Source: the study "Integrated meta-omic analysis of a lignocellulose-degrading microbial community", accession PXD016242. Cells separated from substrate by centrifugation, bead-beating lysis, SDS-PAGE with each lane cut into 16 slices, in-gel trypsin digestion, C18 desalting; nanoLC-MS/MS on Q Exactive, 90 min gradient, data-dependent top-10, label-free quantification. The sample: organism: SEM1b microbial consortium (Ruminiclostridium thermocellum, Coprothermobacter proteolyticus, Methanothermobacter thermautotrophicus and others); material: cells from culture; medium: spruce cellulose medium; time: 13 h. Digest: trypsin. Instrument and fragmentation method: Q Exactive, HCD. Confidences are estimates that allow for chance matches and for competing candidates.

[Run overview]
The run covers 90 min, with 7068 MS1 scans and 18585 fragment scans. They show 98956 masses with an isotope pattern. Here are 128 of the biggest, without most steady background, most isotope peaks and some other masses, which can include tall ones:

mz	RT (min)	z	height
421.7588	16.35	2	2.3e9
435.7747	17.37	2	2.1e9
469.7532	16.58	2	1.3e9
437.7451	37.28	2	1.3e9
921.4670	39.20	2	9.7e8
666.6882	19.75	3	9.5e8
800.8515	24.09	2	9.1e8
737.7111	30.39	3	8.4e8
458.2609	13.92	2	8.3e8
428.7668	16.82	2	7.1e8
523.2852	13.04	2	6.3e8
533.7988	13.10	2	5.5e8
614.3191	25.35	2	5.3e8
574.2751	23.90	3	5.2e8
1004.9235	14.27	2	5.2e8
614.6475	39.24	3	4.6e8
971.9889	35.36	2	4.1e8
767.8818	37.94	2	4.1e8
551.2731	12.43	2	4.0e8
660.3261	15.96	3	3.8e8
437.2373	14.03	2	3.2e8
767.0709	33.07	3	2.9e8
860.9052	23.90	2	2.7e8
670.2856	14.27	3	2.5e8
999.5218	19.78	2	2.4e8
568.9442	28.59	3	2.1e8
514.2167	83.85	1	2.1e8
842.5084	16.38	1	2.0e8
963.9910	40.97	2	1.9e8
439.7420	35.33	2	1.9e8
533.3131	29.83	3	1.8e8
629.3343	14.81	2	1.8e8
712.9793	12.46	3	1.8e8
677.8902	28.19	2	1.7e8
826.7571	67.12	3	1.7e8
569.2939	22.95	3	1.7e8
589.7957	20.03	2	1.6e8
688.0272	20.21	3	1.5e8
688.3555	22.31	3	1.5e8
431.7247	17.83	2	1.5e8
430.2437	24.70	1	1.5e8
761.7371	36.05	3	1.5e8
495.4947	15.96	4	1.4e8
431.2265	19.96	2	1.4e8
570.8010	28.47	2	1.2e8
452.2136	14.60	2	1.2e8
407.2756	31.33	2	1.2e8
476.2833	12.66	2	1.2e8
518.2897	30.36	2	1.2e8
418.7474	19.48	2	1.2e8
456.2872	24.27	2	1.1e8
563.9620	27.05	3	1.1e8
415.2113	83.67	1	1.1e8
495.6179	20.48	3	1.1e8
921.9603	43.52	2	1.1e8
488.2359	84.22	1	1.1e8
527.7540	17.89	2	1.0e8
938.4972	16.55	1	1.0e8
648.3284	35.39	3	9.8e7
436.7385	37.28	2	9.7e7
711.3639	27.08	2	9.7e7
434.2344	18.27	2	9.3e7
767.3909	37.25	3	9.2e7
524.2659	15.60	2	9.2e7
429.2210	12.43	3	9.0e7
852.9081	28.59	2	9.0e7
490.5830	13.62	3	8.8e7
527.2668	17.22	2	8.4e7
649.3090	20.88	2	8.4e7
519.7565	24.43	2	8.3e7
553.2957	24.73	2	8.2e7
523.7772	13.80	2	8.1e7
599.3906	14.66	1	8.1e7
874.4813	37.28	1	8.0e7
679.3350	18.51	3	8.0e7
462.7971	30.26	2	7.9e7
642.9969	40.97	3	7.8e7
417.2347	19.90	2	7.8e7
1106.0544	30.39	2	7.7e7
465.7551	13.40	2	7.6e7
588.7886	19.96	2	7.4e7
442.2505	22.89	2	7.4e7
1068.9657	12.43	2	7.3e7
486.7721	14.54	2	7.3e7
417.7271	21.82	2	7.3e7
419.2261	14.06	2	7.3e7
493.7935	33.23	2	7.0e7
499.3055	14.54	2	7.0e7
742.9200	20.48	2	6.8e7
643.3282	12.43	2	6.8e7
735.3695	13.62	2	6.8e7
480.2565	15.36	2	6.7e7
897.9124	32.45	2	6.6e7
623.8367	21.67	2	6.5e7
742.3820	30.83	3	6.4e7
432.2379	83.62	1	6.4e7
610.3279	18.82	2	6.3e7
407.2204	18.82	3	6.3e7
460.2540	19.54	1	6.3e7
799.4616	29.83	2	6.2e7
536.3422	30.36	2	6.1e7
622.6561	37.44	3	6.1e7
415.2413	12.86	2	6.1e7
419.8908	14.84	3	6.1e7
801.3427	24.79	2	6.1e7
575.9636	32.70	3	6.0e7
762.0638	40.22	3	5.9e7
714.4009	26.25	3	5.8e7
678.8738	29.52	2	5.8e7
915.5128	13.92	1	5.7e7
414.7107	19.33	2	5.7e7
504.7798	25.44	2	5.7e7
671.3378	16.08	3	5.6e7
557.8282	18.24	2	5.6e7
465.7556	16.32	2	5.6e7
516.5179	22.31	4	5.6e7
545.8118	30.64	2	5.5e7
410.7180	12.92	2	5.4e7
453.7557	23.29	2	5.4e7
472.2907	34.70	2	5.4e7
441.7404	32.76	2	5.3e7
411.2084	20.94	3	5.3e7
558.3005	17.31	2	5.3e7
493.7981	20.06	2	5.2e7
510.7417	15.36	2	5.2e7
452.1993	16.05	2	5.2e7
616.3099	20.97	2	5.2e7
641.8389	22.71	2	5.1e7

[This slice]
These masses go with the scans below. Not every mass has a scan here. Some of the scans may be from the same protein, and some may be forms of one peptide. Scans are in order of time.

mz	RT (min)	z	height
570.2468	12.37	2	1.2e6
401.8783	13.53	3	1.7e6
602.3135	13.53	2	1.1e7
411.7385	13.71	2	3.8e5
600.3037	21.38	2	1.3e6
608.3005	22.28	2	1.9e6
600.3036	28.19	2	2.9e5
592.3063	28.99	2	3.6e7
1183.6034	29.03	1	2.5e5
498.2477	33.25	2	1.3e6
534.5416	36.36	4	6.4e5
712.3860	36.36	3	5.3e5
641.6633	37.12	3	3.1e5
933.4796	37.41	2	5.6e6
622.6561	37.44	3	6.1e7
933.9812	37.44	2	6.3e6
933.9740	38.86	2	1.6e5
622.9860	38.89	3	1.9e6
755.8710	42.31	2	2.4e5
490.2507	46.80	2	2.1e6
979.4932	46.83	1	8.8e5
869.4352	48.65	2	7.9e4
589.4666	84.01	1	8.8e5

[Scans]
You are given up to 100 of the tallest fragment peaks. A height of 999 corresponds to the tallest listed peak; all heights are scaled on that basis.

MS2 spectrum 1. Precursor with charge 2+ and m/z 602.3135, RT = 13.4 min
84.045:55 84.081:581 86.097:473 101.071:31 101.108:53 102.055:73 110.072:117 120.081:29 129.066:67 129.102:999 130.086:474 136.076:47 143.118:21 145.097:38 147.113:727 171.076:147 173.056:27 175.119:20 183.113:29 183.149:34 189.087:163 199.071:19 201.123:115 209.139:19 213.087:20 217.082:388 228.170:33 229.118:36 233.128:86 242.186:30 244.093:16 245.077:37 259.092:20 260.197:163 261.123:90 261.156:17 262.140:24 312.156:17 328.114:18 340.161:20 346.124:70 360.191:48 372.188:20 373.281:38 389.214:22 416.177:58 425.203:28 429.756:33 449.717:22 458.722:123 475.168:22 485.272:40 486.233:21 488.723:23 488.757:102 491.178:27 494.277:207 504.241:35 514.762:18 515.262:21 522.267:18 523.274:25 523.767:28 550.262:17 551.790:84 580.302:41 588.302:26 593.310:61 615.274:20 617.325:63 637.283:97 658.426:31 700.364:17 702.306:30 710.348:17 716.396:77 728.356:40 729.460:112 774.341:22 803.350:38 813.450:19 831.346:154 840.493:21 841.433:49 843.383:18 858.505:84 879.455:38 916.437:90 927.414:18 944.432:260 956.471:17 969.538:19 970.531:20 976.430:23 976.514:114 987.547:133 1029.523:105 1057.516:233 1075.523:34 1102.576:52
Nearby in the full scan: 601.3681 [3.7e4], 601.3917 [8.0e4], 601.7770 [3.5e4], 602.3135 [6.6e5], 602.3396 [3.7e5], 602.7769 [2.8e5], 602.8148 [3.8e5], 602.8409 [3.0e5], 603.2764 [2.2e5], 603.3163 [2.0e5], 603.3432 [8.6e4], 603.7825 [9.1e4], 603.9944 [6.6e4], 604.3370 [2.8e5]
Ion assignments: y(1) at 147.11 | y(2) at 260.20 | y(3) at 373.28 | y(5) at 658.43 | y(6) at 729.46 | y(7) at 858.51 | y(7)++ at 429.76 | y(8) at 987.55 | y(8)++ at 494.28 | y(9) at 1102.58 | y(9)++ at 551.79 | b(2) at 217.08 | b(3) at 346.12 | b(4) at 475.17 | b(6) at 702.31 | b(7) at 831.35 | b(7)++ at 416.18 | b(8) at 944.43 | b(9) at 1057.52 | y(1)-H2O at 129.10 | y(1)-NH3 at 130.09 | y(2)-H2O at 242.19 | y(7)-H2O at 840.49 | y(8)-H2O at 969.54 | y(8)-H2O++ at 485.27 | b(2)-H2O at 199.07 | b(3)-H2O at 328.11 | b(8)-NH3 at 927.41 | a(2) at 189.09 | a(7) at 803.35 | a(8) at 916.44 | a(9) at 1029.52 | parent-H2O++ at 593.31 | DE internal at 245.08 | EE internal at 259.09 | EEAR internal at 486.23 | E-H2O immonium at 84.05 | K-NH3 immonium at 84.08 | L/I immonium at 86.10 | K immonium at 101.11 | E immonium at 102.06
What it could be:
  TDEEARELLK [0.99]
Protein: Large ribosomal subunit protein uL5 (rplE, A3DJI4, Acetivibrio thermocellus)
Probably co-isolated: KVPYVIDQNK/2 at m/z 602.34, with b(2) at 228.17 | y(2) at 261.16 | y(3) at 389.21 | y(4) at 504.24 | y(5) at 617.33 | y(6) at 716.40 | y(7) at 879.46 | y(8) at 976.51

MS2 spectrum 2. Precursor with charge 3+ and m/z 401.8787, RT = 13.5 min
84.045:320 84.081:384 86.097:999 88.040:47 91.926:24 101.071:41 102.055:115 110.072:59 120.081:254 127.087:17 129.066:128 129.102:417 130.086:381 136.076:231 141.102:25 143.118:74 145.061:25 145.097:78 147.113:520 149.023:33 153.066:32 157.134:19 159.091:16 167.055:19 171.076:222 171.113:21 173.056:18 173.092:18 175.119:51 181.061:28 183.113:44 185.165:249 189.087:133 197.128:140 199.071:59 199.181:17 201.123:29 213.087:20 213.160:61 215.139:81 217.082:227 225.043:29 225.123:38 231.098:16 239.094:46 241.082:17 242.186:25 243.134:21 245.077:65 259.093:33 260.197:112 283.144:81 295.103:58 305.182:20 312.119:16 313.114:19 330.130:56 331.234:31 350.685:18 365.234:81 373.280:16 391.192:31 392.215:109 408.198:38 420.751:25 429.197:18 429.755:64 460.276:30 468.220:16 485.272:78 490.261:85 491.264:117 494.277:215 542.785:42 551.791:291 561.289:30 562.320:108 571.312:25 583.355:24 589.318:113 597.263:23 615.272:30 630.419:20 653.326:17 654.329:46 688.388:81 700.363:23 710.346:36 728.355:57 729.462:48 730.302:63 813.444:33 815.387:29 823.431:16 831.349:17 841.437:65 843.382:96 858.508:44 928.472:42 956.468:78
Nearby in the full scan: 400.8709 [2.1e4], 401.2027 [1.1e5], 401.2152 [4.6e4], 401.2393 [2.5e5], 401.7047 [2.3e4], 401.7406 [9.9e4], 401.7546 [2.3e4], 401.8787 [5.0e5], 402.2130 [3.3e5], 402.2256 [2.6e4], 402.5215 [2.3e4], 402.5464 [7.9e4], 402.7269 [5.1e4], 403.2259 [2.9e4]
The same neutral mass as scan 1, at another charge and at about the same time. Recurring here: scan 1's y(1), y(2), y(3), y(6), y(7), y(7)++, y(8)++ and y(9)++.
Ion assignments: y(1) at 147.11 | y(2) at 260.20 | y(3) at 373.28 | y(6) at 729.46 | y(6)++ at 365.23 | y(7) at 858.51 | y(7)++ at 429.76 | y(8)++ at 494.28 | y(9)++ at 551.79 | b(2) at 217.08 | b(7) at 831.35 | y(1)-H2O at 129.10 | y(1)-NH3 at 130.09 | y(2)-H2O at 242.19 | y(7)-H2O++ at 420.75 | y(8)-H2O++ at 485.27 | y(9)-H2O++ at 542.79 | b(2)-H2O at 199.07 | a(2) at 189.09 | EEA-H2O internal at 312.12 | EEA internal at 330.13 | E-H2O immonium at 84.05 | K-NH3 immonium at 84.08 | L/I immonium at 86.10 | D immonium at 88.04 | E immonium at 102.06
What it could be:
  TDEEARELLK [0.99]
Protein: Large ribosomal subunit protein uL5 (rplE, A3DJI4, Acetivibrio thermocellus)

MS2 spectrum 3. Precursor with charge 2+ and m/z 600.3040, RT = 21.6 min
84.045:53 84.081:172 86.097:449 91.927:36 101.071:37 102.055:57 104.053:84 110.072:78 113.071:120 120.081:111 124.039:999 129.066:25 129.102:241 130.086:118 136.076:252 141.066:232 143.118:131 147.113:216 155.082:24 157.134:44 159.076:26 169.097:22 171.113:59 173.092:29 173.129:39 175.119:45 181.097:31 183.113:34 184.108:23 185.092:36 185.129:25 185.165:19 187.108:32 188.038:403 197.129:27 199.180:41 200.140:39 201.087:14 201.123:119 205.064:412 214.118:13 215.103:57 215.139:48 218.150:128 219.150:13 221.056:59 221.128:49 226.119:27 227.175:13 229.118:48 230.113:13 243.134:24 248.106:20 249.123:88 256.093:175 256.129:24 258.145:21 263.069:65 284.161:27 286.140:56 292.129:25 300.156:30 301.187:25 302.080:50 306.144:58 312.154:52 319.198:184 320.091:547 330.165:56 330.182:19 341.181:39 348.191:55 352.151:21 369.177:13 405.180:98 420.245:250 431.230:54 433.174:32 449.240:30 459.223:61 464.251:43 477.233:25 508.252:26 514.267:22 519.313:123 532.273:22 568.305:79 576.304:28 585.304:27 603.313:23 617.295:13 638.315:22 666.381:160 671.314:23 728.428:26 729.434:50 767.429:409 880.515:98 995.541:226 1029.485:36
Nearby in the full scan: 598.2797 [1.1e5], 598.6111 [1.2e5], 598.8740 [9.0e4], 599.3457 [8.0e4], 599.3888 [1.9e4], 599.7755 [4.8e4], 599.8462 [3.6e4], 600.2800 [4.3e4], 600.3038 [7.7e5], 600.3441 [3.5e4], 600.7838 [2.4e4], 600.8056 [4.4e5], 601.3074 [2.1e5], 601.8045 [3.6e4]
Ion assignments: y(1) at 147.11 | y(2) at 218.15 | y(3) at 319.20 | y(4) at 420.25 | y(5) at 519.31 | y(6) at 666.38 | y(7) at 767.43 | y(8) at 880.52 | y(9) at 995.54 | b(2) at 205.06 | b(3) at 320.09 | b(4) at 433.17 | y(1)-H2O at 129.10 | y(1)-NH3 at 130.09 | y(2)-H2O at 200.14 | y(2)-NH3 at 201.12 | y(3)-H2O at 301.19 | b(2)-CH4SO at 141.07 | b(3)-CH4SO at 256.09 | b(3)-H2O at 302.08 | b(4)-CH4SO at 369.18 | b(6)-CH4SO at 617.30 | a(4) at 405.18 | parent-CH4SO++ at 568.31 | TA-H2O internal at 155.08 | TA internal at 173.09 | IT-H2O internal at 197.13 | IT internal at 215.14 | TF-CO internal at 221.13 | DI internal at 229.12 | TF internal at 249.12 | M(ox)D internal at 263.07 | DIT-H2O internal at 312.15 | DIT internal at 330.17 | TFV-H2O internal at 330.18 | TFV internal at 348.19 | TFVT internal at 449.24 | DITF internal at 477.23 | K-NH3 immonium at 84.08 | L/I immonium at 86.10 | M immonium at 104.05 | F immonium at 120.08
What it could be:
  GM(ox)DITFVTTAK [0.99]
Protein: Large ribosomal subunit protein uL5 (rplE, A3DJI4, Acetivibrio thermocellus)

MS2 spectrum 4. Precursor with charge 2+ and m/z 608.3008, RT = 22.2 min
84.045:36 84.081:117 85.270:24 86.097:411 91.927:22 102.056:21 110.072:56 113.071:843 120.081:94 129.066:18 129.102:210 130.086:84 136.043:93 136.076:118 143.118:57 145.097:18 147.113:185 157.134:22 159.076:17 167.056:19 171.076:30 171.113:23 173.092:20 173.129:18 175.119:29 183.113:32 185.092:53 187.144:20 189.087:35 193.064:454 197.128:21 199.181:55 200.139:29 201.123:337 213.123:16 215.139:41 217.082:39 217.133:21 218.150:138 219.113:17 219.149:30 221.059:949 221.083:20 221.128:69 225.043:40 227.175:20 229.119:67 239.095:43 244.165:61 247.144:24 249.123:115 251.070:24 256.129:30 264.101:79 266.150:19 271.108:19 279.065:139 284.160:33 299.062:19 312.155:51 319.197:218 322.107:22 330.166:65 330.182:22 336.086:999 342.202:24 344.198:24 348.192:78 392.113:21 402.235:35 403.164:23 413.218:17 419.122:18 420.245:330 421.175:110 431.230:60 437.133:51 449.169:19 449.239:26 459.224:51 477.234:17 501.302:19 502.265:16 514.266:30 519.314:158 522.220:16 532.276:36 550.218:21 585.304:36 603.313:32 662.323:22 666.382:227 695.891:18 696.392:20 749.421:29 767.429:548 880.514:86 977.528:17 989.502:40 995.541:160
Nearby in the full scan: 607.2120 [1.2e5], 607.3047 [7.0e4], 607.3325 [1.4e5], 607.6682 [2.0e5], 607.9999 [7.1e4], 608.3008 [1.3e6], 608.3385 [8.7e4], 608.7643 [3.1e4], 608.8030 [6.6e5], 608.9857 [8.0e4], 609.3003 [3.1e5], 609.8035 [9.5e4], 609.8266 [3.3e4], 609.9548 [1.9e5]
Compared with scan 3, the neutral mass is about 15.99 Da heavier. The peaks in common include scan 3's y(2), y(3), y(4), y(5), y(6), y(7), y(8) and y(9). Moved by the same mass: scan 3's b(2) to 221.06, b(3) to 336.09, b(4) to 449.17.
Ion assignments: y(1) at 147.11 | y(2) at 218.15 | y(3) at 319.20 | y(4) at 420.25 | y(5) at 519.31 | y(6) at 666.38 | y(7) at 767.43 | y(8) at 880.51 | y(9) at 995.54 | b(2) at 221.06 | b(3) at 336.09 | b(4) at 449.17 | b(5) at 550.22 | y(1)-H2O at 129.10 | y(1)-NH3 at 130.09 | y(2)-H2O at 200.14 | y(2)-NH3 at 201.12 | y(4)-H2O at 402.24 | y(5)-H2O at 501.30 | y(7)-H2O at 749.42 | y(9)-H2O at 977.53 | a(2) at 193.06 | a(4) at 421.18 | a(5) at 522.22 | TA-CO internal at 145.10 | TA internal at 173.09 | IT-CO internal at 187.14 | IT-H2O internal at 197.13 | IT internal at 215.14 | FV-CO internal at 219.15 | TF-CO internal at 221.13 | DI internal at 229.12 | FV internal at 247.14 | TF internal at 249.12 | M(diox)D-CO internal at 251.07 | M(diox)D internal at 279.07 | DIT-H2O internal at 312.16 | DIT internal at 330.17 | TFV-H2O internal at 330.18 | TFV internal at 348.19 | TFVT internal at 449.24 | DITF internal at 477.23 | K-NH3 immonium at 84.08 | L/I immonium at 86.10 | F immonium at 120.08
What it could be:
  GM(diox)DITFVTTAK [0.85]
Protein: Large ribosomal subunit protein uL5 (rplE, A3DJI4, Acetivibrio thermocellus)

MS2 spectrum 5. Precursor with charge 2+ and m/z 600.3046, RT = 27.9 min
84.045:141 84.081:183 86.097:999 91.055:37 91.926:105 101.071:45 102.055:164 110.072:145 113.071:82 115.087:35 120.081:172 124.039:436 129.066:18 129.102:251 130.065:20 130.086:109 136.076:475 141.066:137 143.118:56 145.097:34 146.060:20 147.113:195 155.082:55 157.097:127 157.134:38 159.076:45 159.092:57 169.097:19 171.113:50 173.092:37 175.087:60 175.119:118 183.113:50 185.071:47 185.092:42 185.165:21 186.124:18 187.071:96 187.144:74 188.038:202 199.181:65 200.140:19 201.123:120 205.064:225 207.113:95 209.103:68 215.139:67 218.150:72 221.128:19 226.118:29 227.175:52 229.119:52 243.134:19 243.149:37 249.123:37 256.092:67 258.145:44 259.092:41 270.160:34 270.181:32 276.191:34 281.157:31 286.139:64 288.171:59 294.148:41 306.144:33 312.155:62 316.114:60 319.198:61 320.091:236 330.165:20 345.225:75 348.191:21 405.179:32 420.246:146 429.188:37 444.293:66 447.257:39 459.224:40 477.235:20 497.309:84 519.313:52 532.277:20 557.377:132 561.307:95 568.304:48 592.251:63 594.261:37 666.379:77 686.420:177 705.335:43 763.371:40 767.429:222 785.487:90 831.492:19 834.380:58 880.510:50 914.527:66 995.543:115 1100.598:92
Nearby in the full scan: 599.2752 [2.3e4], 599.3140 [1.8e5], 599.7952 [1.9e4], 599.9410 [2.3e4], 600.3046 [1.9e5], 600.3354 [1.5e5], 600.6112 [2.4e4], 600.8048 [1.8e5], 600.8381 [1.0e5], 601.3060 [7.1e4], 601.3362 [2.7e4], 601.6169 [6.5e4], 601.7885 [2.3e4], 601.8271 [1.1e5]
Same precursor as scan 3, but 6 min later. Recurring here: that scan's y(2), y(3), y(4), y(5), y(6), y(7), y(8) and y(9).
Ion assignments: y(1) at 147.11 | y(2) at 218.15 | y(3) at 319.20 | y(4) at 420.25 | y(5) at 519.31 | y(6) at 666.38 | y(7) at 767.43 | y(8) at 880.51 | y(9) at 995.54 | b(2) at 205.06 | b(3) at 320.09 | y(1)-H2O at 129.10 | y(1)-NH3 at 130.09 | y(2)-H2O at 200.14 | y(2)-NH3 at 201.12 | b(2)-CH4SO at 141.07 | b(3)-CH4SO at 256.09 | parent-CH4SO++ at 568.30 | DIT-H2O internal at 312.16 | DIT internal at 330.17 | TFV internal at 348.19 | DITF internal at 477.24 | K-NH3 immonium at 84.08 | L/I immonium at 86.10 | F immonium at 120.08
What it could be:
  GM(ox)DITFVTTAK [0.99]
Protein: Large ribosomal subunit protein uL5 (rplE, A3DJI4, Acetivibrio thermocellus)
Probably co-isolated: VGEEVEIVGLR/2 at m/z 600.34, with b(2) at 157.10 | y(1) at 175.12 | b(3) at 286.14 | y(3) at 345.23 | y(4) at 444.29 | y(5) at 557.38 | y(6) at 686.42 | y(7) at 785.49 | y(8) at 914.53 | y(10) at 1100.60

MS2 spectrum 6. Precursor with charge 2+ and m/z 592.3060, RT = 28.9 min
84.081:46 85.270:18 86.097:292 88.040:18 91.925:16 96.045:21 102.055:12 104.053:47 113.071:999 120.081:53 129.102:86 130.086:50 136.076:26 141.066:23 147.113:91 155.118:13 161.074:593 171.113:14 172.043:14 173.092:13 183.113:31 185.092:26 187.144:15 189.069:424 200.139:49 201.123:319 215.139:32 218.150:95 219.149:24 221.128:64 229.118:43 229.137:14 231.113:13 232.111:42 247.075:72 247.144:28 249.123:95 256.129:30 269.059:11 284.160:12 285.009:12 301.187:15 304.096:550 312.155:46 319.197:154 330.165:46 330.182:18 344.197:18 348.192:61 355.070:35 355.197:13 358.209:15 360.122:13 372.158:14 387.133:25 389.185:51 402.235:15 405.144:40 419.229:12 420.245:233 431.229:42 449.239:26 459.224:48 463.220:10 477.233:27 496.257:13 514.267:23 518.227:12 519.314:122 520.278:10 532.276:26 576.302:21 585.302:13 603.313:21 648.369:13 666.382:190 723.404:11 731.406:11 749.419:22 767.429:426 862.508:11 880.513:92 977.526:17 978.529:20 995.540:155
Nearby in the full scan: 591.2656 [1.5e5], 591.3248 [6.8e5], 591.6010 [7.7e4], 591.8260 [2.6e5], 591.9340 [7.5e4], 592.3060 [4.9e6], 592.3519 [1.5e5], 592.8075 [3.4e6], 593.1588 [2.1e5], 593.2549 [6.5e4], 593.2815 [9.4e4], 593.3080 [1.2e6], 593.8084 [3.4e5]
Compared with scan 3, this peptide measures about 16.00 Da lighter. Recurring here: that scan's y(2), y(3), y(4), y(5), y(6), y(7), y(8) and y(9). Moved by the same mass: scan 3's b(2) to 189.07, b(3) to 304.10.
Ion assignments: y(1) at 147.11 | y(2) at 218.15 | y(3) at 319.20 | y(4) at 420.25 | y(5) at 519.31 | y(6) at 666.38 | y(7) at 767.43 | y(8) at 880.51 | y(9) at 995.54 | b(2) at 189.07 | b(3) at 304.10 | b(5) at 518.23 | y(1)-H2O at 129.10 | y(1)-NH3 at 130.09 | y(2)-H2O at 200.14 | y(2)-NH3 at 201.12 | y(3)-H2O at 301.19 | y(4)-H2O at 402.24 | y(6)-H2O at 648.37 | y(7)-H2O at 749.42 | y(8)-H2O at 862.51 | y(9)-H2O at 977.53 | a(2) at 161.07 | TA internal at 173.09 | IT-CO internal at 187.14 | IT internal at 215.14 | FV-CO internal at 219.15 | TF-CO internal at 221.13 | DI internal at 229.12 | TF-H2O internal at 231.11 | MD internal at 247.08 | FV internal at 247.14 | TF internal at 249.12 | DIT-H2O internal at 312.16 | DIT internal at 330.17 | TFV-H2O internal at 330.18 | TFV internal at 348.19 | TFVT internal at 449.24 | DITF internal at 477.23 | K-NH3 immonium at 84.08 | L/I immonium at 86.10 | D immonium at 88.04 | M immonium at 104.05 | F immonium at 120.08 | y(9)-H2O isotope at 978.53
What it could be:
  GMDITFVTTAK [0.99]
Protein: Large ribosomal subunit protein uL5 (rplE, A3DJI4, Acetivibrio thermocellus)

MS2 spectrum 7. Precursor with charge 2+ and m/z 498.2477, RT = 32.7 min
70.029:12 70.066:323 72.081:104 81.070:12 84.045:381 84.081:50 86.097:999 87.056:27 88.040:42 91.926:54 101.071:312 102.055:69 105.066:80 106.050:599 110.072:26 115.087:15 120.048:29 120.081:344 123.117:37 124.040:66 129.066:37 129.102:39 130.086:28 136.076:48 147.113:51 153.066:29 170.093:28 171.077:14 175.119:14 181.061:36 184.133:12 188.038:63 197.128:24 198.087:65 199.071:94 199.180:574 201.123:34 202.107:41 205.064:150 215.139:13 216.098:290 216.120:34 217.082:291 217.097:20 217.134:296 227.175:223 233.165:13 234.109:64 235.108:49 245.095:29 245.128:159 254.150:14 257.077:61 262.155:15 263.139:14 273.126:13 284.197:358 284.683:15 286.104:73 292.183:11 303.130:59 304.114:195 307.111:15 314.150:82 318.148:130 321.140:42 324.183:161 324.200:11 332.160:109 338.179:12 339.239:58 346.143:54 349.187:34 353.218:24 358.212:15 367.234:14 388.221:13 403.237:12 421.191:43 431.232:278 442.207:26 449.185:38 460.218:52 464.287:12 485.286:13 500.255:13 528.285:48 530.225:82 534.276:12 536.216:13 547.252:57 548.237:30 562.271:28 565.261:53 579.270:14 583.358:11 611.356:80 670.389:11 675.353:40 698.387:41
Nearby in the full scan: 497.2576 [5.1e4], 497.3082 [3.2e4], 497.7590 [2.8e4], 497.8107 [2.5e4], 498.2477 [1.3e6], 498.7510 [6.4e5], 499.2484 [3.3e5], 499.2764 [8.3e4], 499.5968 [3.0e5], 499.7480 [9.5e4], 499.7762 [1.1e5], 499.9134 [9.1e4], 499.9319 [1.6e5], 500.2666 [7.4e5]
Ion assignments: y(1) at 106.05 | y(2) at 234.11 | y(3) at 321.14 | y(5) at 565.26 | b(2) at 227.18 | b(3) at 284.20 | b(4) at 431.23 | b(5) at 528.29 | b(6) at 675.35 | y(1)-H2O at 88.04 | y(2)-H2O at 216.10 | y(2)-NH3 at 217.08 | y(3)-H2O at 303.13 | y(3)-NH3 at 304.11 | y(5)-H2O at 547.25 | y(5)-NH3 at 548.24 | b(4)-CH4SO at 367.23 | b(5)-CH4SO at 464.29 | b(6)-CH4SO at 611.36 | b(7)-CH4SO at 698.39 | a(2) at 199.18 | a(4) at 403.24 | GM(ox) internal at 205.06 | FS-H2O internal at 217.10 | PF-CO internal at 217.13 | FS internal at 235.11 | M(ox)P internal at 245.10 | PF internal at 245.13 | PFS-H2O internal at 314.15 | LGM(ox) internal at 318.15 | PFS internal at 332.16 | GM(ox)PF internal at 449.19 | PFSQ internal at 460.22 | P immonium at 70.07 | Q-NH3 immonium at 84.05 | L/I immonium at 86.10 | Q immonium at 101.07 | F immonium at 120.08
What it could be:
  LLGM(ox)PFSQS [0.99]
Protein: Large ribosomal subunit protein uL5 (rplE, A3DJI4, Acetivibrio thermocellus)

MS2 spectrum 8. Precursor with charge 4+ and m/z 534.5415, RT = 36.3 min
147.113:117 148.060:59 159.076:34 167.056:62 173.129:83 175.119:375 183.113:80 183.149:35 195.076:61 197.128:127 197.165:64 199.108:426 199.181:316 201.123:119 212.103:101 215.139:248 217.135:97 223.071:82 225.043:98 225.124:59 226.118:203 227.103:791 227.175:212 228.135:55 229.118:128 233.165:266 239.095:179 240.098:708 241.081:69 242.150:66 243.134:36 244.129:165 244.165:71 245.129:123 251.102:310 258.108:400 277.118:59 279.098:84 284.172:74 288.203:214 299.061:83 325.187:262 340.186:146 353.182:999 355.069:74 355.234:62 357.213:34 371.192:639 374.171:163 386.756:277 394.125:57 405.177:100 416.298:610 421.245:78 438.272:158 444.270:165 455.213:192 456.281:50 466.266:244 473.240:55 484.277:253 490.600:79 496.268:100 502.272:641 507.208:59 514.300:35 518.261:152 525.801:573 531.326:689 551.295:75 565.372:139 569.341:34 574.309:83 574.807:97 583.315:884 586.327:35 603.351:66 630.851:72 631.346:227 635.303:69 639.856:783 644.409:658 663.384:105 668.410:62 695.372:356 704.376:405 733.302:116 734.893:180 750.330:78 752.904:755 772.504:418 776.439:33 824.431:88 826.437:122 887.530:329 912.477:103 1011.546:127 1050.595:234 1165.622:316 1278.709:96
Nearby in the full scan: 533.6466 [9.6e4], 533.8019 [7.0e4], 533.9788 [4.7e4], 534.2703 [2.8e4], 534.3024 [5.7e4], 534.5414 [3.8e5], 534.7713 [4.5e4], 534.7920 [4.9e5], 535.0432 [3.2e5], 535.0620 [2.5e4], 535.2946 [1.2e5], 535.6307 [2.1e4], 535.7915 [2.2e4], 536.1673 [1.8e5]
Ion assignments: y(1) at 175.12 | y(2) at 288.20 | y(3) at 416.30 | y(4) at 531.33 | y(5) at 644.41 | y(6) at 772.50 | y(6)++ at 386.76 | y(7) at 887.53 | y(7)++ at 444.27 | y(8) at 1050.60 | y(8)++ at 525.80 | y(9) at 1165.62 | y(9)++ at 583.32 | y(10) at 1278.71 | y(10)++ at 639.86 | y(11)++ at 704.38 | y(12)++ at 752.90 | y(12)+++ at 502.27 | y(13)++ at 826.44 | y(13)+++ at 551.30 | b(2) at 258.11 | b(3) at 371.19 | b(4) at 484.28 | b(5) at 631.35 | y(4)-NH3 at 514.30 | y(9)-H2O++ at 574.31 | y(9)-NH3++ at 574.81 | y(10)-H2O++ at 630.85 | y(11)-H2O++ at 695.37 | b(2)-H2O at 240.10 | b(2)-NH3 at 241.08 | b(3)-H2O at 353.18 | b(4)-H2O at 466.27 | a(4) at 456.28 | a(5) at 603.35 | PE-CO internal at 199.11 | LI-CO internal at 199.18 | ID-CO internal at 201.12 | EI-CO internal at 215.14 | FP-CO internal at 217.14 | EI-H2O internal at 225.12 | PE internal at 227.10 | LI internal at 227.18 | ID internal at 229.12 | QL internal at 242.15 | EI internal at 243.13 | DK internal at 244.13 | FP internal at 245.13 | DY-CO internal at 251.10 | DY internal at 279.10 | PEI internal at 340.19 | QLI internal at 355.23 | DKI internal at 357.21 | FPE internal at 374.17 | DYD internal at 394.13 | PEID internal at 455.21 | IDYD internal at 507.21 | PEIDYD internal at 733.30
What it could be:
  EQLIFPEIDYDKIDKIR [0.99]
Protein: Large ribosomal subunit protein uL5 (rplE, A3DJI4, Acetivibrio thermocellus)

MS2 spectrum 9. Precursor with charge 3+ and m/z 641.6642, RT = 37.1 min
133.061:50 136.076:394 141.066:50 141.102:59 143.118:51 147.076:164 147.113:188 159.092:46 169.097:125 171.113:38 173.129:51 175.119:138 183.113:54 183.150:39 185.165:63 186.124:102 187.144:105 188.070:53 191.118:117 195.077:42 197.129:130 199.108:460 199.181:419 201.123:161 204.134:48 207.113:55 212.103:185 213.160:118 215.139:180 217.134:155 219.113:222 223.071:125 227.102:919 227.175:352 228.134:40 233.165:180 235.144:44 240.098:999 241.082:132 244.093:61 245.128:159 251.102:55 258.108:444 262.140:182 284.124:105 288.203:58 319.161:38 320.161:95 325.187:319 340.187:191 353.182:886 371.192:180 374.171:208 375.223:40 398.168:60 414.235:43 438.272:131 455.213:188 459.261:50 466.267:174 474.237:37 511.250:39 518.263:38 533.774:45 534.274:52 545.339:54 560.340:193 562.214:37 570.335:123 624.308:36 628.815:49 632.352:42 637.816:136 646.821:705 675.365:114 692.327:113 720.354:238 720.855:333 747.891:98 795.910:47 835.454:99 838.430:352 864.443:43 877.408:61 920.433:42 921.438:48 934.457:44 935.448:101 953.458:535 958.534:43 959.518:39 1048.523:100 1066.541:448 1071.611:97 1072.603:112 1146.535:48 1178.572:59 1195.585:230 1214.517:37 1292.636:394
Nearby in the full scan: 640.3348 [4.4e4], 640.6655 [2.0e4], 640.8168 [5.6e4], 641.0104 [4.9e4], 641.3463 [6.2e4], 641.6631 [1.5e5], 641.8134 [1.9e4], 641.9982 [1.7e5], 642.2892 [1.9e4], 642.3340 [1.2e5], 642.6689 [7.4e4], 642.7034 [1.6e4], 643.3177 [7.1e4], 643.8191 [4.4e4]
Relative to scan 8, this peptide measures about 212.17 Da lighter. Recurring here: that scan's b(2) and b(3). Shifted by that mass: scan 8's y(6) to 560.34 (y(4) here), y(7) to 675.37 (y(5) here), y(8) to 838.43 (y(6) here), y(9) to 953.46 (y(7) here), y(10) to 1066.54 (y(8) here).
Ion assignments: y(1) at 147.11 | y(2) at 262.14 | y(3) at 375.22 | y(4) at 560.34 | y(5) at 675.37 | y(6) at 838.43 | y(7) at 953.46 | y(8) at 1066.54 | y(8)++ at 533.77 | y(9) at 1195.59 | y(10) at 1292.64 | y(10)++ at 646.82 | y(11)++ at 720.35 | b(2) at 258.11 | b(3) at 371.19 | y(7)-H2O at 935.45 | y(8)-H2O at 1048.52 | y(10)-H2O++ at 637.82 | b(2)-H2O at 240.10 | b(2)-NH3 at 241.08 | b(3)-H2O at 353.18 | b(4)-H2O at 466.27 | PE-CO internal at 199.11 | LI-CO internal at 199.18 | FP-CO internal at 217.13 | PE internal at 227.10 | LI internal at 227.18 | FP internal at 245.13 | PEI internal at 340.19 | FPE internal at 374.17 | DK(cam)I internal at 414.24 | PEID internal at 455.21 | Y immonium at 136.08 | y(8)++ isotope at 534.27 | y(11)++ isotope at 720.86
What it could be:
  EQLIFPEIDYDK(cam)IDK [0.85]
Protein: Large ribosomal subunit protein uL5 (rplE, A3DJI4, Acetivibrio thermocellus)

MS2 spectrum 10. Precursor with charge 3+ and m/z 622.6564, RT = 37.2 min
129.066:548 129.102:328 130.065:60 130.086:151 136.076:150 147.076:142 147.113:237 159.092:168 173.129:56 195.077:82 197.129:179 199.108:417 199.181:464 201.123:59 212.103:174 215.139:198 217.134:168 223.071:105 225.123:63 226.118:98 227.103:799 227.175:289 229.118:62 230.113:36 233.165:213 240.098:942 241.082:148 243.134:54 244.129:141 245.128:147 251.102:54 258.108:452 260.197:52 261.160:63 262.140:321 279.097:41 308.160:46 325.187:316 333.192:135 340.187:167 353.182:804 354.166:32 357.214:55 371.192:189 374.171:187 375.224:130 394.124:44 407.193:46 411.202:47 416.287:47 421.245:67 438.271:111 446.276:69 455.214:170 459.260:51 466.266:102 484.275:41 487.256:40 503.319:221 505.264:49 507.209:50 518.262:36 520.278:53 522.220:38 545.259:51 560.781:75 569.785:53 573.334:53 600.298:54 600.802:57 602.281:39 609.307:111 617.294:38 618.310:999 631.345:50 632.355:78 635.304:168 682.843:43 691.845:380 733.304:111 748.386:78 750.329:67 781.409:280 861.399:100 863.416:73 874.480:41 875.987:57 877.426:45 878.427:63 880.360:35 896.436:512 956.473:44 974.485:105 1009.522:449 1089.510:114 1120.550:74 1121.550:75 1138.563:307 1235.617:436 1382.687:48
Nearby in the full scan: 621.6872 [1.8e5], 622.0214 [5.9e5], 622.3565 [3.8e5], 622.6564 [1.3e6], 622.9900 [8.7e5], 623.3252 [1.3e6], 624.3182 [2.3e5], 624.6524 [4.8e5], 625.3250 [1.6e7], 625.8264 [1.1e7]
Compared with scan 9, the neutral mass is about 57.02 Da lighter. The peaks in common include scan 9's b(2), b(3), y(1), y(2) and y(3). Shifted by that mass, divided by the ion's charge: scan 9's y(4) to 503.32, y(6) to 781.41, y(7) to 896.44, y(8) to 1009.52, y(8)++ to 505.26.
Ion assignments: y(1) at 147.11 | y(2) at 262.14 | y(3) at 375.22 | y(4) at 503.32 | y(6) at 781.41 | y(7) at 896.44 | y(8) at 1009.52 | y(8)++ at 505.26 | y(9) at 1138.56 | y(9)++ at 569.79 | y(10) at 1235.62 | y(10)++ at 618.31 | y(11) at 1382.69 | y(11)++ at 691.85 | y(12)++ at 748.39 | b(2) at 258.11 | b(3) at 371.19 | b(4) at 484.28 | b(5) at 631.35 | y(1)-H2O at 129.10 | y(1)-NH3 at 130.09 | y(2)-H2O at 244.13 | y(3)-H2O at 357.21 | y(7)-H2O at 878.43 | y(9)-H2O at 1120.55 | y(9)-H2O++ at 560.78 | y(10)-H2O++ at 609.31 | y(11)-H2O++ at 682.84 | b(2)-H2O at 240.10 | b(2)-NH3 at 241.08 | b(3)-H2O at 353.18 | b(3)-NH3 at 354.17 | b(4)-H2O at 466.27 | a(2) at 230.11 | PE-CO internal at 199.11 | LI-CO internal at 199.18 | ID-CO internal at 201.12 | EI-CO internal at 215.14 | FP-CO internal at 217.13 | EI-H2O internal at 225.12 | PE internal at 227.10 | LI internal at 227.18 | ID internal at 229.12 | IF-CO internal at 233.17 | EI internal at 243.13 | FP internal at 245.13 | DY-CO internal at 251.10 | IF internal at 261.16 | DY internal at 279.10 | PEI internal at 340.19 | FPE internal at 374.17 | DYD internal at 394.12 | YDK internal at 407.19 | PEID internal at 455.21 | IFPE internal at 487.26 | IDYD internal at 507.21 | YDKI internal at 520.28 | DYDK internal at 522.22 | PEIDYD internal at 733.30 | Y immonium at 136.08 | y(9)-H2O isotope at 1121.55
What it could be:
  EQLIFPEIDYDKIDK [0.99]
Protein: Large ribosomal subunit protein uL5 (rplE, A3DJI4, Acetivibrio thermocellus)

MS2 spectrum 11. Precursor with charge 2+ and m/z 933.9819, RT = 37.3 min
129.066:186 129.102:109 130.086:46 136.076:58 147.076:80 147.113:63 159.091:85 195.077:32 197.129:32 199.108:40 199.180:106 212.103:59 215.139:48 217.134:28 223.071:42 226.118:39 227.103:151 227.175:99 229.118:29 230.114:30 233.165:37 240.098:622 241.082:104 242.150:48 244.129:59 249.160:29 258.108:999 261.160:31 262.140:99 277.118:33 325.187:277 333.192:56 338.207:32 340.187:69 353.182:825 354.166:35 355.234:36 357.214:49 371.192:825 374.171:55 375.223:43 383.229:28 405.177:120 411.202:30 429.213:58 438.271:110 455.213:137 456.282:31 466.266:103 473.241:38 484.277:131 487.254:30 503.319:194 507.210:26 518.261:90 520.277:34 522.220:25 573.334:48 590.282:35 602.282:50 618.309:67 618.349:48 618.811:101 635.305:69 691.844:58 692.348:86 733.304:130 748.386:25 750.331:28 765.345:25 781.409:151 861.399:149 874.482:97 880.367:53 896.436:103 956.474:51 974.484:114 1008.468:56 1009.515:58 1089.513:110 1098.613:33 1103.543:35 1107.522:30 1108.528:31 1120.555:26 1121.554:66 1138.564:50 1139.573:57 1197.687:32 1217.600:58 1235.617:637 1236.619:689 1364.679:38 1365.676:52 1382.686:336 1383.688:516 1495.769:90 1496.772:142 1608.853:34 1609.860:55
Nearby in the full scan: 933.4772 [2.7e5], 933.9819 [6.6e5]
Ion assignments: y(1) at 147.11 | y(2) at 262.14 | y(3) at 375.22 | y(4) at 503.32 | y(5) at 618.35 | y(6) at 781.41 | y(7) at 896.44 | y(8) at 1009.52 | y(9) at 1138.56 | y(10) at 1235.62 | y(10)++ at 618.31 | y(11) at 1382.69 | y(11)++ at 691.84 | y(12) at 1495.77 | y(12)++ at 748.39 | y(13) at 1608.85 | b(2) at 258.11 | b(3) at 371.19 | b(4) at 484.28 | y(1)-H2O at 129.10 | y(1)-NH3 at 130.09 | y(2)-H2O at 244.13 | y(3)-H2O at 357.21 | y(9)-H2O at 1120.56 | y(10)-H2O at 1217.60 | y(11)-H2O at 1364.68 | b(2)-H2O at 240.10 | b(2)-NH3 at 241.08 | b(3)-H2O at 353.18 | b(3)-NH3 at 354.17 | b(4)-H2O at 466.27 | a(2) at 230.11 | a(4) at 456.28 | PE-CO internal at 199.11 | LI-CO internal at 199.18 | PE internal at 227.10 | LI internal at 227.18 | ID internal at 229.12 | IF-CO internal at 233.17 | QL internal at 242.15 | IF internal at 261.16 | PEI internal at 340.19 | QLI internal at 355.23 | FPE internal at 374.17 | PEID internal at 455.21 | IFPE internal at 487.25 | IDYD internal at 507.21 | YDKI internal at 520.28 | DYDK internal at 522.22 | PEIDYD internal at 733.30 | Y immonium at 136.08 | y(10)++ isotope at 618.81 | y(11)++ isotope at 692.35 | y(9)-H2O isotope at 1121.55 | y(9) isotope at 1139.57 | y(10) isotope at 1236.62 | y(11)-H2O isotope at 1365.68 | y(11) isotope at 1383.69 | y(12) isotope at 1496.77 | y(13) isotope at 1609.86
What it could be:
  EQLIFPEIDYDKIDK picked at isotope +1 [0.99]
Protein: Large ribosomal subunit protein uL5 (rplE, A3DJI4, Acetivibrio thermocellus)

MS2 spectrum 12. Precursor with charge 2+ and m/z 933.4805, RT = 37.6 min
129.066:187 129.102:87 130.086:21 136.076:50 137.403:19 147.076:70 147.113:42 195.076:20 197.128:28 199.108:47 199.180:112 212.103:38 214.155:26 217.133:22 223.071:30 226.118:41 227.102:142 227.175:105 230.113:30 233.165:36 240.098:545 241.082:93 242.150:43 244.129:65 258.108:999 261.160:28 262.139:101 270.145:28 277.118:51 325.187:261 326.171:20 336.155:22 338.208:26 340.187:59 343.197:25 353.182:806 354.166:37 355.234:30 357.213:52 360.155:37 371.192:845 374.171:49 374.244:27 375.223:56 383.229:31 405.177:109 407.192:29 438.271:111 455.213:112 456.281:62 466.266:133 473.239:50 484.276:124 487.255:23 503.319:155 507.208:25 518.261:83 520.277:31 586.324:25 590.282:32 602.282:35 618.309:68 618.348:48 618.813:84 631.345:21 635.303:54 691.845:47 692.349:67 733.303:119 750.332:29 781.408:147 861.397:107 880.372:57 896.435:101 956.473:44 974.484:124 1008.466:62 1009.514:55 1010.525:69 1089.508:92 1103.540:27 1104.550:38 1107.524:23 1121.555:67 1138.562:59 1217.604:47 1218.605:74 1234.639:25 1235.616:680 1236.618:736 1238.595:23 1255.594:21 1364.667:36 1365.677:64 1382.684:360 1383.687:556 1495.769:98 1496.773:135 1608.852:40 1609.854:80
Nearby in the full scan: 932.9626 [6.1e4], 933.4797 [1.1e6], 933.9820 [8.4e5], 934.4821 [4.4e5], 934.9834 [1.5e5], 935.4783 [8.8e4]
Same neutral mass as scan 10, in a different charge state and at about the same time. The peaks in common include scan 10's y(6), y(7), y(8), y(9), y(10), y(10)++, y(11) and y(11)++.
Ion assignments: y(1) at 147.11 | y(2) at 262.14 | y(3) at 375.22 | y(4) at 503.32 | y(5) at 618.35 | y(6) at 781.41 | y(7) at 896.44 | y(8) at 1009.51 | y(9) at 1138.56 | y(10) at 1235.62 | y(10)++ at 618.31 | y(11) at 1382.68 | y(11)++ at 691.85 | y(12) at 1495.77 | y(13) at 1608.85 | b(2) at 258.11 | b(3) at 371.19 | b(4) at 484.28 | b(5) at 631.35 | y(1)-H2O at 129.10 | y(1)-NH3 at 130.09 | y(2)-H2O at 244.13 | y(3)-H2O at 357.21 | y(10)-H2O at 1217.60 | y(11)-H2O at 1364.67 | b(2)-H2O at 240.10 | b(2)-NH3 at 241.08 | b(3)-H2O at 353.18 | b(3)-NH3 at 354.17 | b(4)-H2O at 466.27 | a(2) at 230.11 | a(3) at 343.20 | a(4) at 456.28 | PE-CO internal at 199.11 | LI-CO internal at 199.18 | QL-CO internal at 214.16 | PE internal at 227.10 | LI internal at 227.18 | IF-CO internal at 233.17 | QL internal at 242.15 | IF internal at 261.16 | PEI internal at 340.19 | QLI internal at 355.23 | FPE internal at 374.17 | LIF internal at 374.24 | YDK internal at 407.19 | PEID internal at 455.21 | IFPE internal at 487.26 | IDYD internal at 507.21 | YDKI internal at 520.28 | PEIDYD internal at 733.30 | Y immonium at 136.08 | y(10)++ isotope at 618.81 | y(11)++ isotope at 692.35 | y(8) isotope at 1010.53 | y(10) isotope at 1236.62 | y(11) isotope at 1383.69 | y(12) isotope at 1496.77
What it could be:
  EQLIFPEIDYDKIDK [0.99]
Protein: Large ribosomal subunit protein uL5 (rplE, A3DJI4, Acetivibrio thermocellus)

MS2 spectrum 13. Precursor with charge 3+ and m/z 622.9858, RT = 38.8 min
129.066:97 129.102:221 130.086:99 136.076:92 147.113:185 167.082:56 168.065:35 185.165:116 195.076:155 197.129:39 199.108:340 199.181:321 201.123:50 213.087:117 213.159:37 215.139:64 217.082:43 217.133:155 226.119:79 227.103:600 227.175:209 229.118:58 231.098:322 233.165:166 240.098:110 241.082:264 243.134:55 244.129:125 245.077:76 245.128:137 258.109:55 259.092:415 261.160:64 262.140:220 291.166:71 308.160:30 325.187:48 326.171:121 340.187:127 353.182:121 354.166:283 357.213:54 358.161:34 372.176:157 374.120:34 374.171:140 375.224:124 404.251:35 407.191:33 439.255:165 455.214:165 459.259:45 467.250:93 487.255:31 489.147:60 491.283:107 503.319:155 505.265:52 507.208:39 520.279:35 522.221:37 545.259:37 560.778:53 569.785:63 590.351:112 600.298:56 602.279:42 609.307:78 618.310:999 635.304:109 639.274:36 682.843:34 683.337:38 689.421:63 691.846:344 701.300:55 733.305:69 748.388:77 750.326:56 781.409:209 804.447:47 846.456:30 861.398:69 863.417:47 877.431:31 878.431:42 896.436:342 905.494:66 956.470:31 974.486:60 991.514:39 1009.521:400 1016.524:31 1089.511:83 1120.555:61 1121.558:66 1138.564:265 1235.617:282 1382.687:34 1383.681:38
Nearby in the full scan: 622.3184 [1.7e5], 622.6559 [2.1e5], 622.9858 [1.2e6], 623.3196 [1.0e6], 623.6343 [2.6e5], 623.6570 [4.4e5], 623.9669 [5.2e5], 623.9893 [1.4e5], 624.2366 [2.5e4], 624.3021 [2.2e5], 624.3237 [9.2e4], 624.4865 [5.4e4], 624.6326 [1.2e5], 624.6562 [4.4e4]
Against scan 10, this peptide measures about 0.99 Da heavier. Shared peaks include that scan's y(8)++, y(9), y(9)++, y(10), y(10)++, y(11), y(11)++ and y(12)++. Moved by the same mass: scan 10's b(2) to 259.09, b(3) to 372.18.
Ion assignments: y(1) at 147.11 | y(2) at 262.14 | y(3) at 375.22 | y(4) at 503.32 | y(6) at 781.41 | y(7) at 896.44 | y(8) at 1009.52 | y(8)++ at 505.27 | y(9) at 1138.56 | y(9)++ at 569.79 | y(10) at 1235.62 | y(10)++ at 618.31 | y(11) at 1382.69 | y(11)++ at 691.85 | y(12)++ at 748.39 | b(2) at 259.09 | b(3) at 372.18 | y(1)-H2O at 129.10 | y(1)-NH3 at 130.09 | y(2)-H2O at 244.13 | y(3)-H2O at 357.21 | y(7)-H2O at 878.43 | y(8)-H2O at 991.51 | y(9)-H2O at 1120.56 | y(9)-H2O++ at 560.78 | y(10)-H2O++ at 609.31 | y(11)-H2O++ at 682.84 | y(11)-NH3++ at 683.34 | b(2)-H2O at 241.08 | b(3)-H2O at 354.17 | b(4)-H2O at 467.25 | a(2) at 231.10 | PE-CO internal at 199.11 | LI-CO internal at 199.18 | ID-CO internal at 201.12 | Q(deam)L-CO internal at 215.14 | FP-CO internal at 217.13 | PE internal at 227.10 | LI internal at 227.18 | ID internal at 229.12 | IF-CO internal at 233.17 | Q(deam)L internal at 243.13 | FP internal at 245.13 | IF internal at 261.16 | PEI internal at 340.19 | EID internal at 358.16 | FPE internal at 374.17 | YDK internal at 407.19 | PEID internal at 455.21 | IFPE internal at 487.26 | IDYD internal at 507.21 | YDKI internal at 520.28 | DYDK internal at 522.22 | PEIDYD internal at 733.31 | Y immonium at 136.08 | y(9)-H2O isotope at 1121.56 | y(11) isotope at 1383.68
What it could be:
  EQ(deam)LIFPEIDYDKIDK [0.95]
Protein: Large ribosomal subunit protein uL5 (rplE, A3DJI4, Acetivibrio thermocellus)

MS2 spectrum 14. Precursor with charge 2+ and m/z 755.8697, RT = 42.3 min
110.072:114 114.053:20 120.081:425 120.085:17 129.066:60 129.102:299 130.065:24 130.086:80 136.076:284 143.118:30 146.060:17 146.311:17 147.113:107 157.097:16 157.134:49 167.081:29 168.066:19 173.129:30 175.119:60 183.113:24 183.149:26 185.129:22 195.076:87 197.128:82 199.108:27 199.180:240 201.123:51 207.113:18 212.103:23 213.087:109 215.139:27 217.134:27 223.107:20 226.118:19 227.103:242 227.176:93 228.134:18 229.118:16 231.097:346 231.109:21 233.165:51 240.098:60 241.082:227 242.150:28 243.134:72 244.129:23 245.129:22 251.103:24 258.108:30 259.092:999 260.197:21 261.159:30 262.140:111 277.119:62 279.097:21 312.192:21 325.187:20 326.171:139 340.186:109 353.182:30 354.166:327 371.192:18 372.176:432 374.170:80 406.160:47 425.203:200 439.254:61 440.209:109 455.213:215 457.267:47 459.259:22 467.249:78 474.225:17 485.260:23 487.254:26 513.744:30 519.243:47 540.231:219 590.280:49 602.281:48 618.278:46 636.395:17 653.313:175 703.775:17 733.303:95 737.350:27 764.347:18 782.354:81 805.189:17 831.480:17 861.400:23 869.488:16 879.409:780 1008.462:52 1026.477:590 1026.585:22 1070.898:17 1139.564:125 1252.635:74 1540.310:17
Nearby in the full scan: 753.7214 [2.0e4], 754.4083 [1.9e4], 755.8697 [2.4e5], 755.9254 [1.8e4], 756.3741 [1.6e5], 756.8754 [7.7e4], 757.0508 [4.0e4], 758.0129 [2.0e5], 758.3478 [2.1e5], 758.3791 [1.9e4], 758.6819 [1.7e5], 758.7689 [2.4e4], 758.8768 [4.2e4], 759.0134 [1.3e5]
Compared with scan 13, the neutral mass is about 356.21 Da lighter. Recurring here: that scan's b(2), b(3), y(1) and y(2). Moved by the same mass: that scan's y(6) to 425.20 (y(3) here), y(7) to 540.23 (y(4) here), y(8) to 653.31 (y(5) here), y(9) to 782.35 (y(6) here), y(10) to 879.41 (y(7) here).
Ion assignments: y(1) at 147.11 | y(2) at 262.14 | y(3) at 425.20 | y(4) at 540.23 | y(5) at 653.31 | y(6) at 782.35 | y(7) at 879.41 | y(7)++ at 440.21 | y(8) at 1026.48 | y(8)++ at 513.74 | y(9) at 1139.56 | y(10) at 1252.64 | b(2) at 259.09 | b(3) at 372.18 | b(4) at 485.26 | y(1)-H2O at 129.10 | y(1)-NH3 at 130.09 | y(2)-H2O at 244.13 | y(6)-H2O at 764.35 | y(7)-H2O at 861.40 | y(8)-H2O at 1008.46 | b(2)-H2O at 241.08 | b(3)-H2O at 354.17 | b(4)-H2O at 467.25 | a(2) at 231.10 | a(4) at 457.27 | PE-CO internal at 199.11 | LI-CO internal at 199.18 | ID-CO internal at 201.12 | Q(deam)L-CO internal at 215.14 | FP-CO internal at 217.13 | PE internal at 227.10 | LI internal at 227.18 | ID internal at 229.12 | IF-CO internal at 233.17 | Q(deam)L internal at 243.13 | FP internal at 245.13 | DY-CO internal at 251.10 | IF internal at 261.16 | DY internal at 279.10 | PEI internal at 340.19 | FPE internal at 374.17 | PEID internal at 455.21 | IFPE internal at 487.25 | PEIDY internal at 618.28 | PEIDYD internal at 733.30 | F immonium at 120.08 | Y immonium at 136.08
What it could be:
  EQ(deam)LIFPEIDYDK [0.98]
Protein: Large ribosomal subunit protein uL5 (rplE, A3DJI4, Acetivibrio thermocellus)

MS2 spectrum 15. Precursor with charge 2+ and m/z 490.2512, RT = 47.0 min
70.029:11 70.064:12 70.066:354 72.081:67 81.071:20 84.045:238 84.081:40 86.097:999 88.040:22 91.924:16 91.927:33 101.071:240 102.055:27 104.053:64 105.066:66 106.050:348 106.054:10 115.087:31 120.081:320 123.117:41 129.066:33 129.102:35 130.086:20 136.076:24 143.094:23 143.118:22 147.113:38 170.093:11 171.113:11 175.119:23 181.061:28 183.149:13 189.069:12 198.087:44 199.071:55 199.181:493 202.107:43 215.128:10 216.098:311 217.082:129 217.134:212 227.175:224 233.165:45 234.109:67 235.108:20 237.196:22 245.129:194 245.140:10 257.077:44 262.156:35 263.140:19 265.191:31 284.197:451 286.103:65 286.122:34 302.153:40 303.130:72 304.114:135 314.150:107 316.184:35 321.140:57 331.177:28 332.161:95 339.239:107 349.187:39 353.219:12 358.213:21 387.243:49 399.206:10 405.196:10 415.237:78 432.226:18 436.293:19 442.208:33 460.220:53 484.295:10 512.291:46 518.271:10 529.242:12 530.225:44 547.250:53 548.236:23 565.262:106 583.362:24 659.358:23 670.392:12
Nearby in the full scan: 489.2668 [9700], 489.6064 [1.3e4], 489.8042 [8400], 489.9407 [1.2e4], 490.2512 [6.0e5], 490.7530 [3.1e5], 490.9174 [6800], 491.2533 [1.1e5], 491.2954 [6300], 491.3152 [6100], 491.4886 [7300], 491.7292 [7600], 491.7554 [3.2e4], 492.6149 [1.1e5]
Relative to scan 7, this peptide measures about 15.99 Da lighter. Recurring here: that scan's b(2), b(3), y(1), y(2), y(3) and y(5). Shifted by that mass: scan 7's b(4) to 415.24, b(5) to 512.29, b(6) to 659.36.
Ion assignments: y(1) at 106.05 | y(2) at 234.11 | y(3) at 321.14 | y(5) at 565.26 | b(2) at 227.18 | b(3) at 284.20 | b(4) at 415.24 | b(5) at 512.29 | b(6) at 659.36 | y(1)-H2O at 88.04 | y(2)-H2O at 216.10 | y(2)-NH3 at 217.08 | y(3)-H2O at 303.13 | y(3)-NH3 at 304.11 | y(5)-H2O at 547.25 | y(5)-NH3 at 548.24 | a(2) at 199.18 | a(4) at 387.24 | a(5) at 484.30 | LG-CO internal at 143.12 | LG internal at 171.11 | GM internal at 189.07 | PF-CO internal at 217.13 | FS internal at 235.11 | PF internal at 245.13 | GMP internal at 286.12 | LGM internal at 302.15 | PFS-H2O internal at 314.15 | PFS internal at 332.16 | LGMP internal at 399.21 | PFSQ internal at 460.22 | P immonium at 70.07 | Q-NH3 immonium at 84.05 | L/I immonium at 86.10 | Q immonium at 101.07 | M immonium at 104.05 | F immonium at 120.08
What it could be:
  LLGMPFSQS [0.99]
Protein: Large ribosomal subunit protein uL5 (rplE, A3DJI4, Acetivibrio thermocellus)

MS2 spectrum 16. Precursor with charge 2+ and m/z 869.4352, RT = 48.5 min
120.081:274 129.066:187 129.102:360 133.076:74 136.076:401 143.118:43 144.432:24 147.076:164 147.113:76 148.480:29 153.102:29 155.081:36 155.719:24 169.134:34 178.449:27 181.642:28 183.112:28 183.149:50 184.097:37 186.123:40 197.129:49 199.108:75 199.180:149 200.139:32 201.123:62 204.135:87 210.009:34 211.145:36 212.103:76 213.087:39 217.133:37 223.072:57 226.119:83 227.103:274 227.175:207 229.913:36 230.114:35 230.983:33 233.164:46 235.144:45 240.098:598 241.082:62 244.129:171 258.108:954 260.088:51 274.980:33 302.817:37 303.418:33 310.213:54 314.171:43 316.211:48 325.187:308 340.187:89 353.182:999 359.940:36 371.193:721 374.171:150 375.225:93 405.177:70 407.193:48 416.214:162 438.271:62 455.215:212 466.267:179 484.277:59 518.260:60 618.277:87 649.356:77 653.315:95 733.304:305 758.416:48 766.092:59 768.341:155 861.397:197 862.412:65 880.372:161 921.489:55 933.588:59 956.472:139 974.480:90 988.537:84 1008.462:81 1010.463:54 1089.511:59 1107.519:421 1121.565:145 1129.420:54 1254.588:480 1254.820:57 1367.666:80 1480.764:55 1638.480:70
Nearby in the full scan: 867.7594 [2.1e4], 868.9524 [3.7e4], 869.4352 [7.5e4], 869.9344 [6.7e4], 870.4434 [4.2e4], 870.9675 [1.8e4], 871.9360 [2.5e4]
Compared with scan 12, the neutral mass is about 128.09 Da lighter. Recurring here: scan 12's b(2), b(3) and b(4). Moved by the same mass: scan 12's y(4) to 375.23 (y(3) here), y(6) to 653.32 (y(5) here), y(7) to 768.34 (y(6) here), y(9) to 1010.46 (y(8) here), y(10) to 1107.52 (y(9) here).
Ion assignments: y(3) at 375.23 | y(5) at 653.32 | y(6) at 768.34 | y(8) at 1010.46 | y(9) at 1107.52 | y(10) at 1254.59 | y(11) at 1367.67 | y(12) at 1480.76 | b(2) at 258.11 | b(3) at 371.19 | b(4) at 484.28 | y(9)-H2O at 1089.51 | b(2)-H2O at 240.10 | b(2)-NH3 at 241.08 | b(3)-H2O at 353.18 | b(4)-H2O at 466.27 | a(2) at 230.11 | PE-CO internal at 199.11 | LI-CO internal at 199.18 | PE internal at 227.10 | LI internal at 227.18 | DK internal at 244.13 | PEI internal at 340.19 | FPE internal at 374.17 | YDK internal at 407.19 | PEID internal at 455.22 | PEIDY internal at 618.28 | PEIDYD internal at 733.30 | F immonium at 120.08 | Y immonium at 136.08
What it could be:
  EQLIFPEIDYDKID [0.99]
Protein: Large ribosomal subunit protein uL5 (rplE, A3DJI4, Acetivibrio thermocellus)

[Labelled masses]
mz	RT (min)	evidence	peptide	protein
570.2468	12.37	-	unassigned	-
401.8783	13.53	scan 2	TDEEARELLK	rplE
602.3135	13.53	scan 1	TDEEARELLK	rplE
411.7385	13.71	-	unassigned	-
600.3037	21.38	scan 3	GM(ox)DITFVTTAK	rplE
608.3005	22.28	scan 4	GM(diox)DITFVTTAK	rplE
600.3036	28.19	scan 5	GM(ox)DITFVTTAK	rplE
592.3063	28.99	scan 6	GMDITFVTTAK	rplE
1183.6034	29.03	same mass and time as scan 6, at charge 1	GMDITFVTTAK	rplE
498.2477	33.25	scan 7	LLGM(ox)PFSQS	rplE
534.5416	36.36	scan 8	EQLIFPEIDYDKIDKIR	rplE
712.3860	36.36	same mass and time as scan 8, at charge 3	EQLIFPEIDYDKIDKIR	rplE
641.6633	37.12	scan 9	EQLIFPEIDYDK(cam)IDK	rplE
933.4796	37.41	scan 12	EQLIFPEIDYDKIDK	rplE
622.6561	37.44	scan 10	EQLIFPEIDYDKIDK	rplE
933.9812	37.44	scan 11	EQLIFPEIDYDKIDK picked at isotope +1	rplE
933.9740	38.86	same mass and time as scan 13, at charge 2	EQ(deam)LIFPEIDYDKIDK	rplE
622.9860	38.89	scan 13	EQ(deam)LIFPEIDYDKIDK	rplE
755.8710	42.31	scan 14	EQ(deam)LIFPEIDYDK	rplE
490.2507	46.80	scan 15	LLGMPFSQS	rplE
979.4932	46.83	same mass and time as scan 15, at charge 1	LLGMPFSQS	rplE
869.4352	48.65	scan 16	EQLIFPEIDYDKID	rplE
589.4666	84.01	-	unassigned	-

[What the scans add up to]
- Scans 1, 2, 3, 4, 5, 6, 7, 8, 9, 10, 11, 12, 13, 14, 15 and 16: 7 peptides of Large ribosomal subunit protein uL5 (rplE, A3DJI4, Acetivibrio thermocellus). These scans cover residues 136-182 of its 182 residues.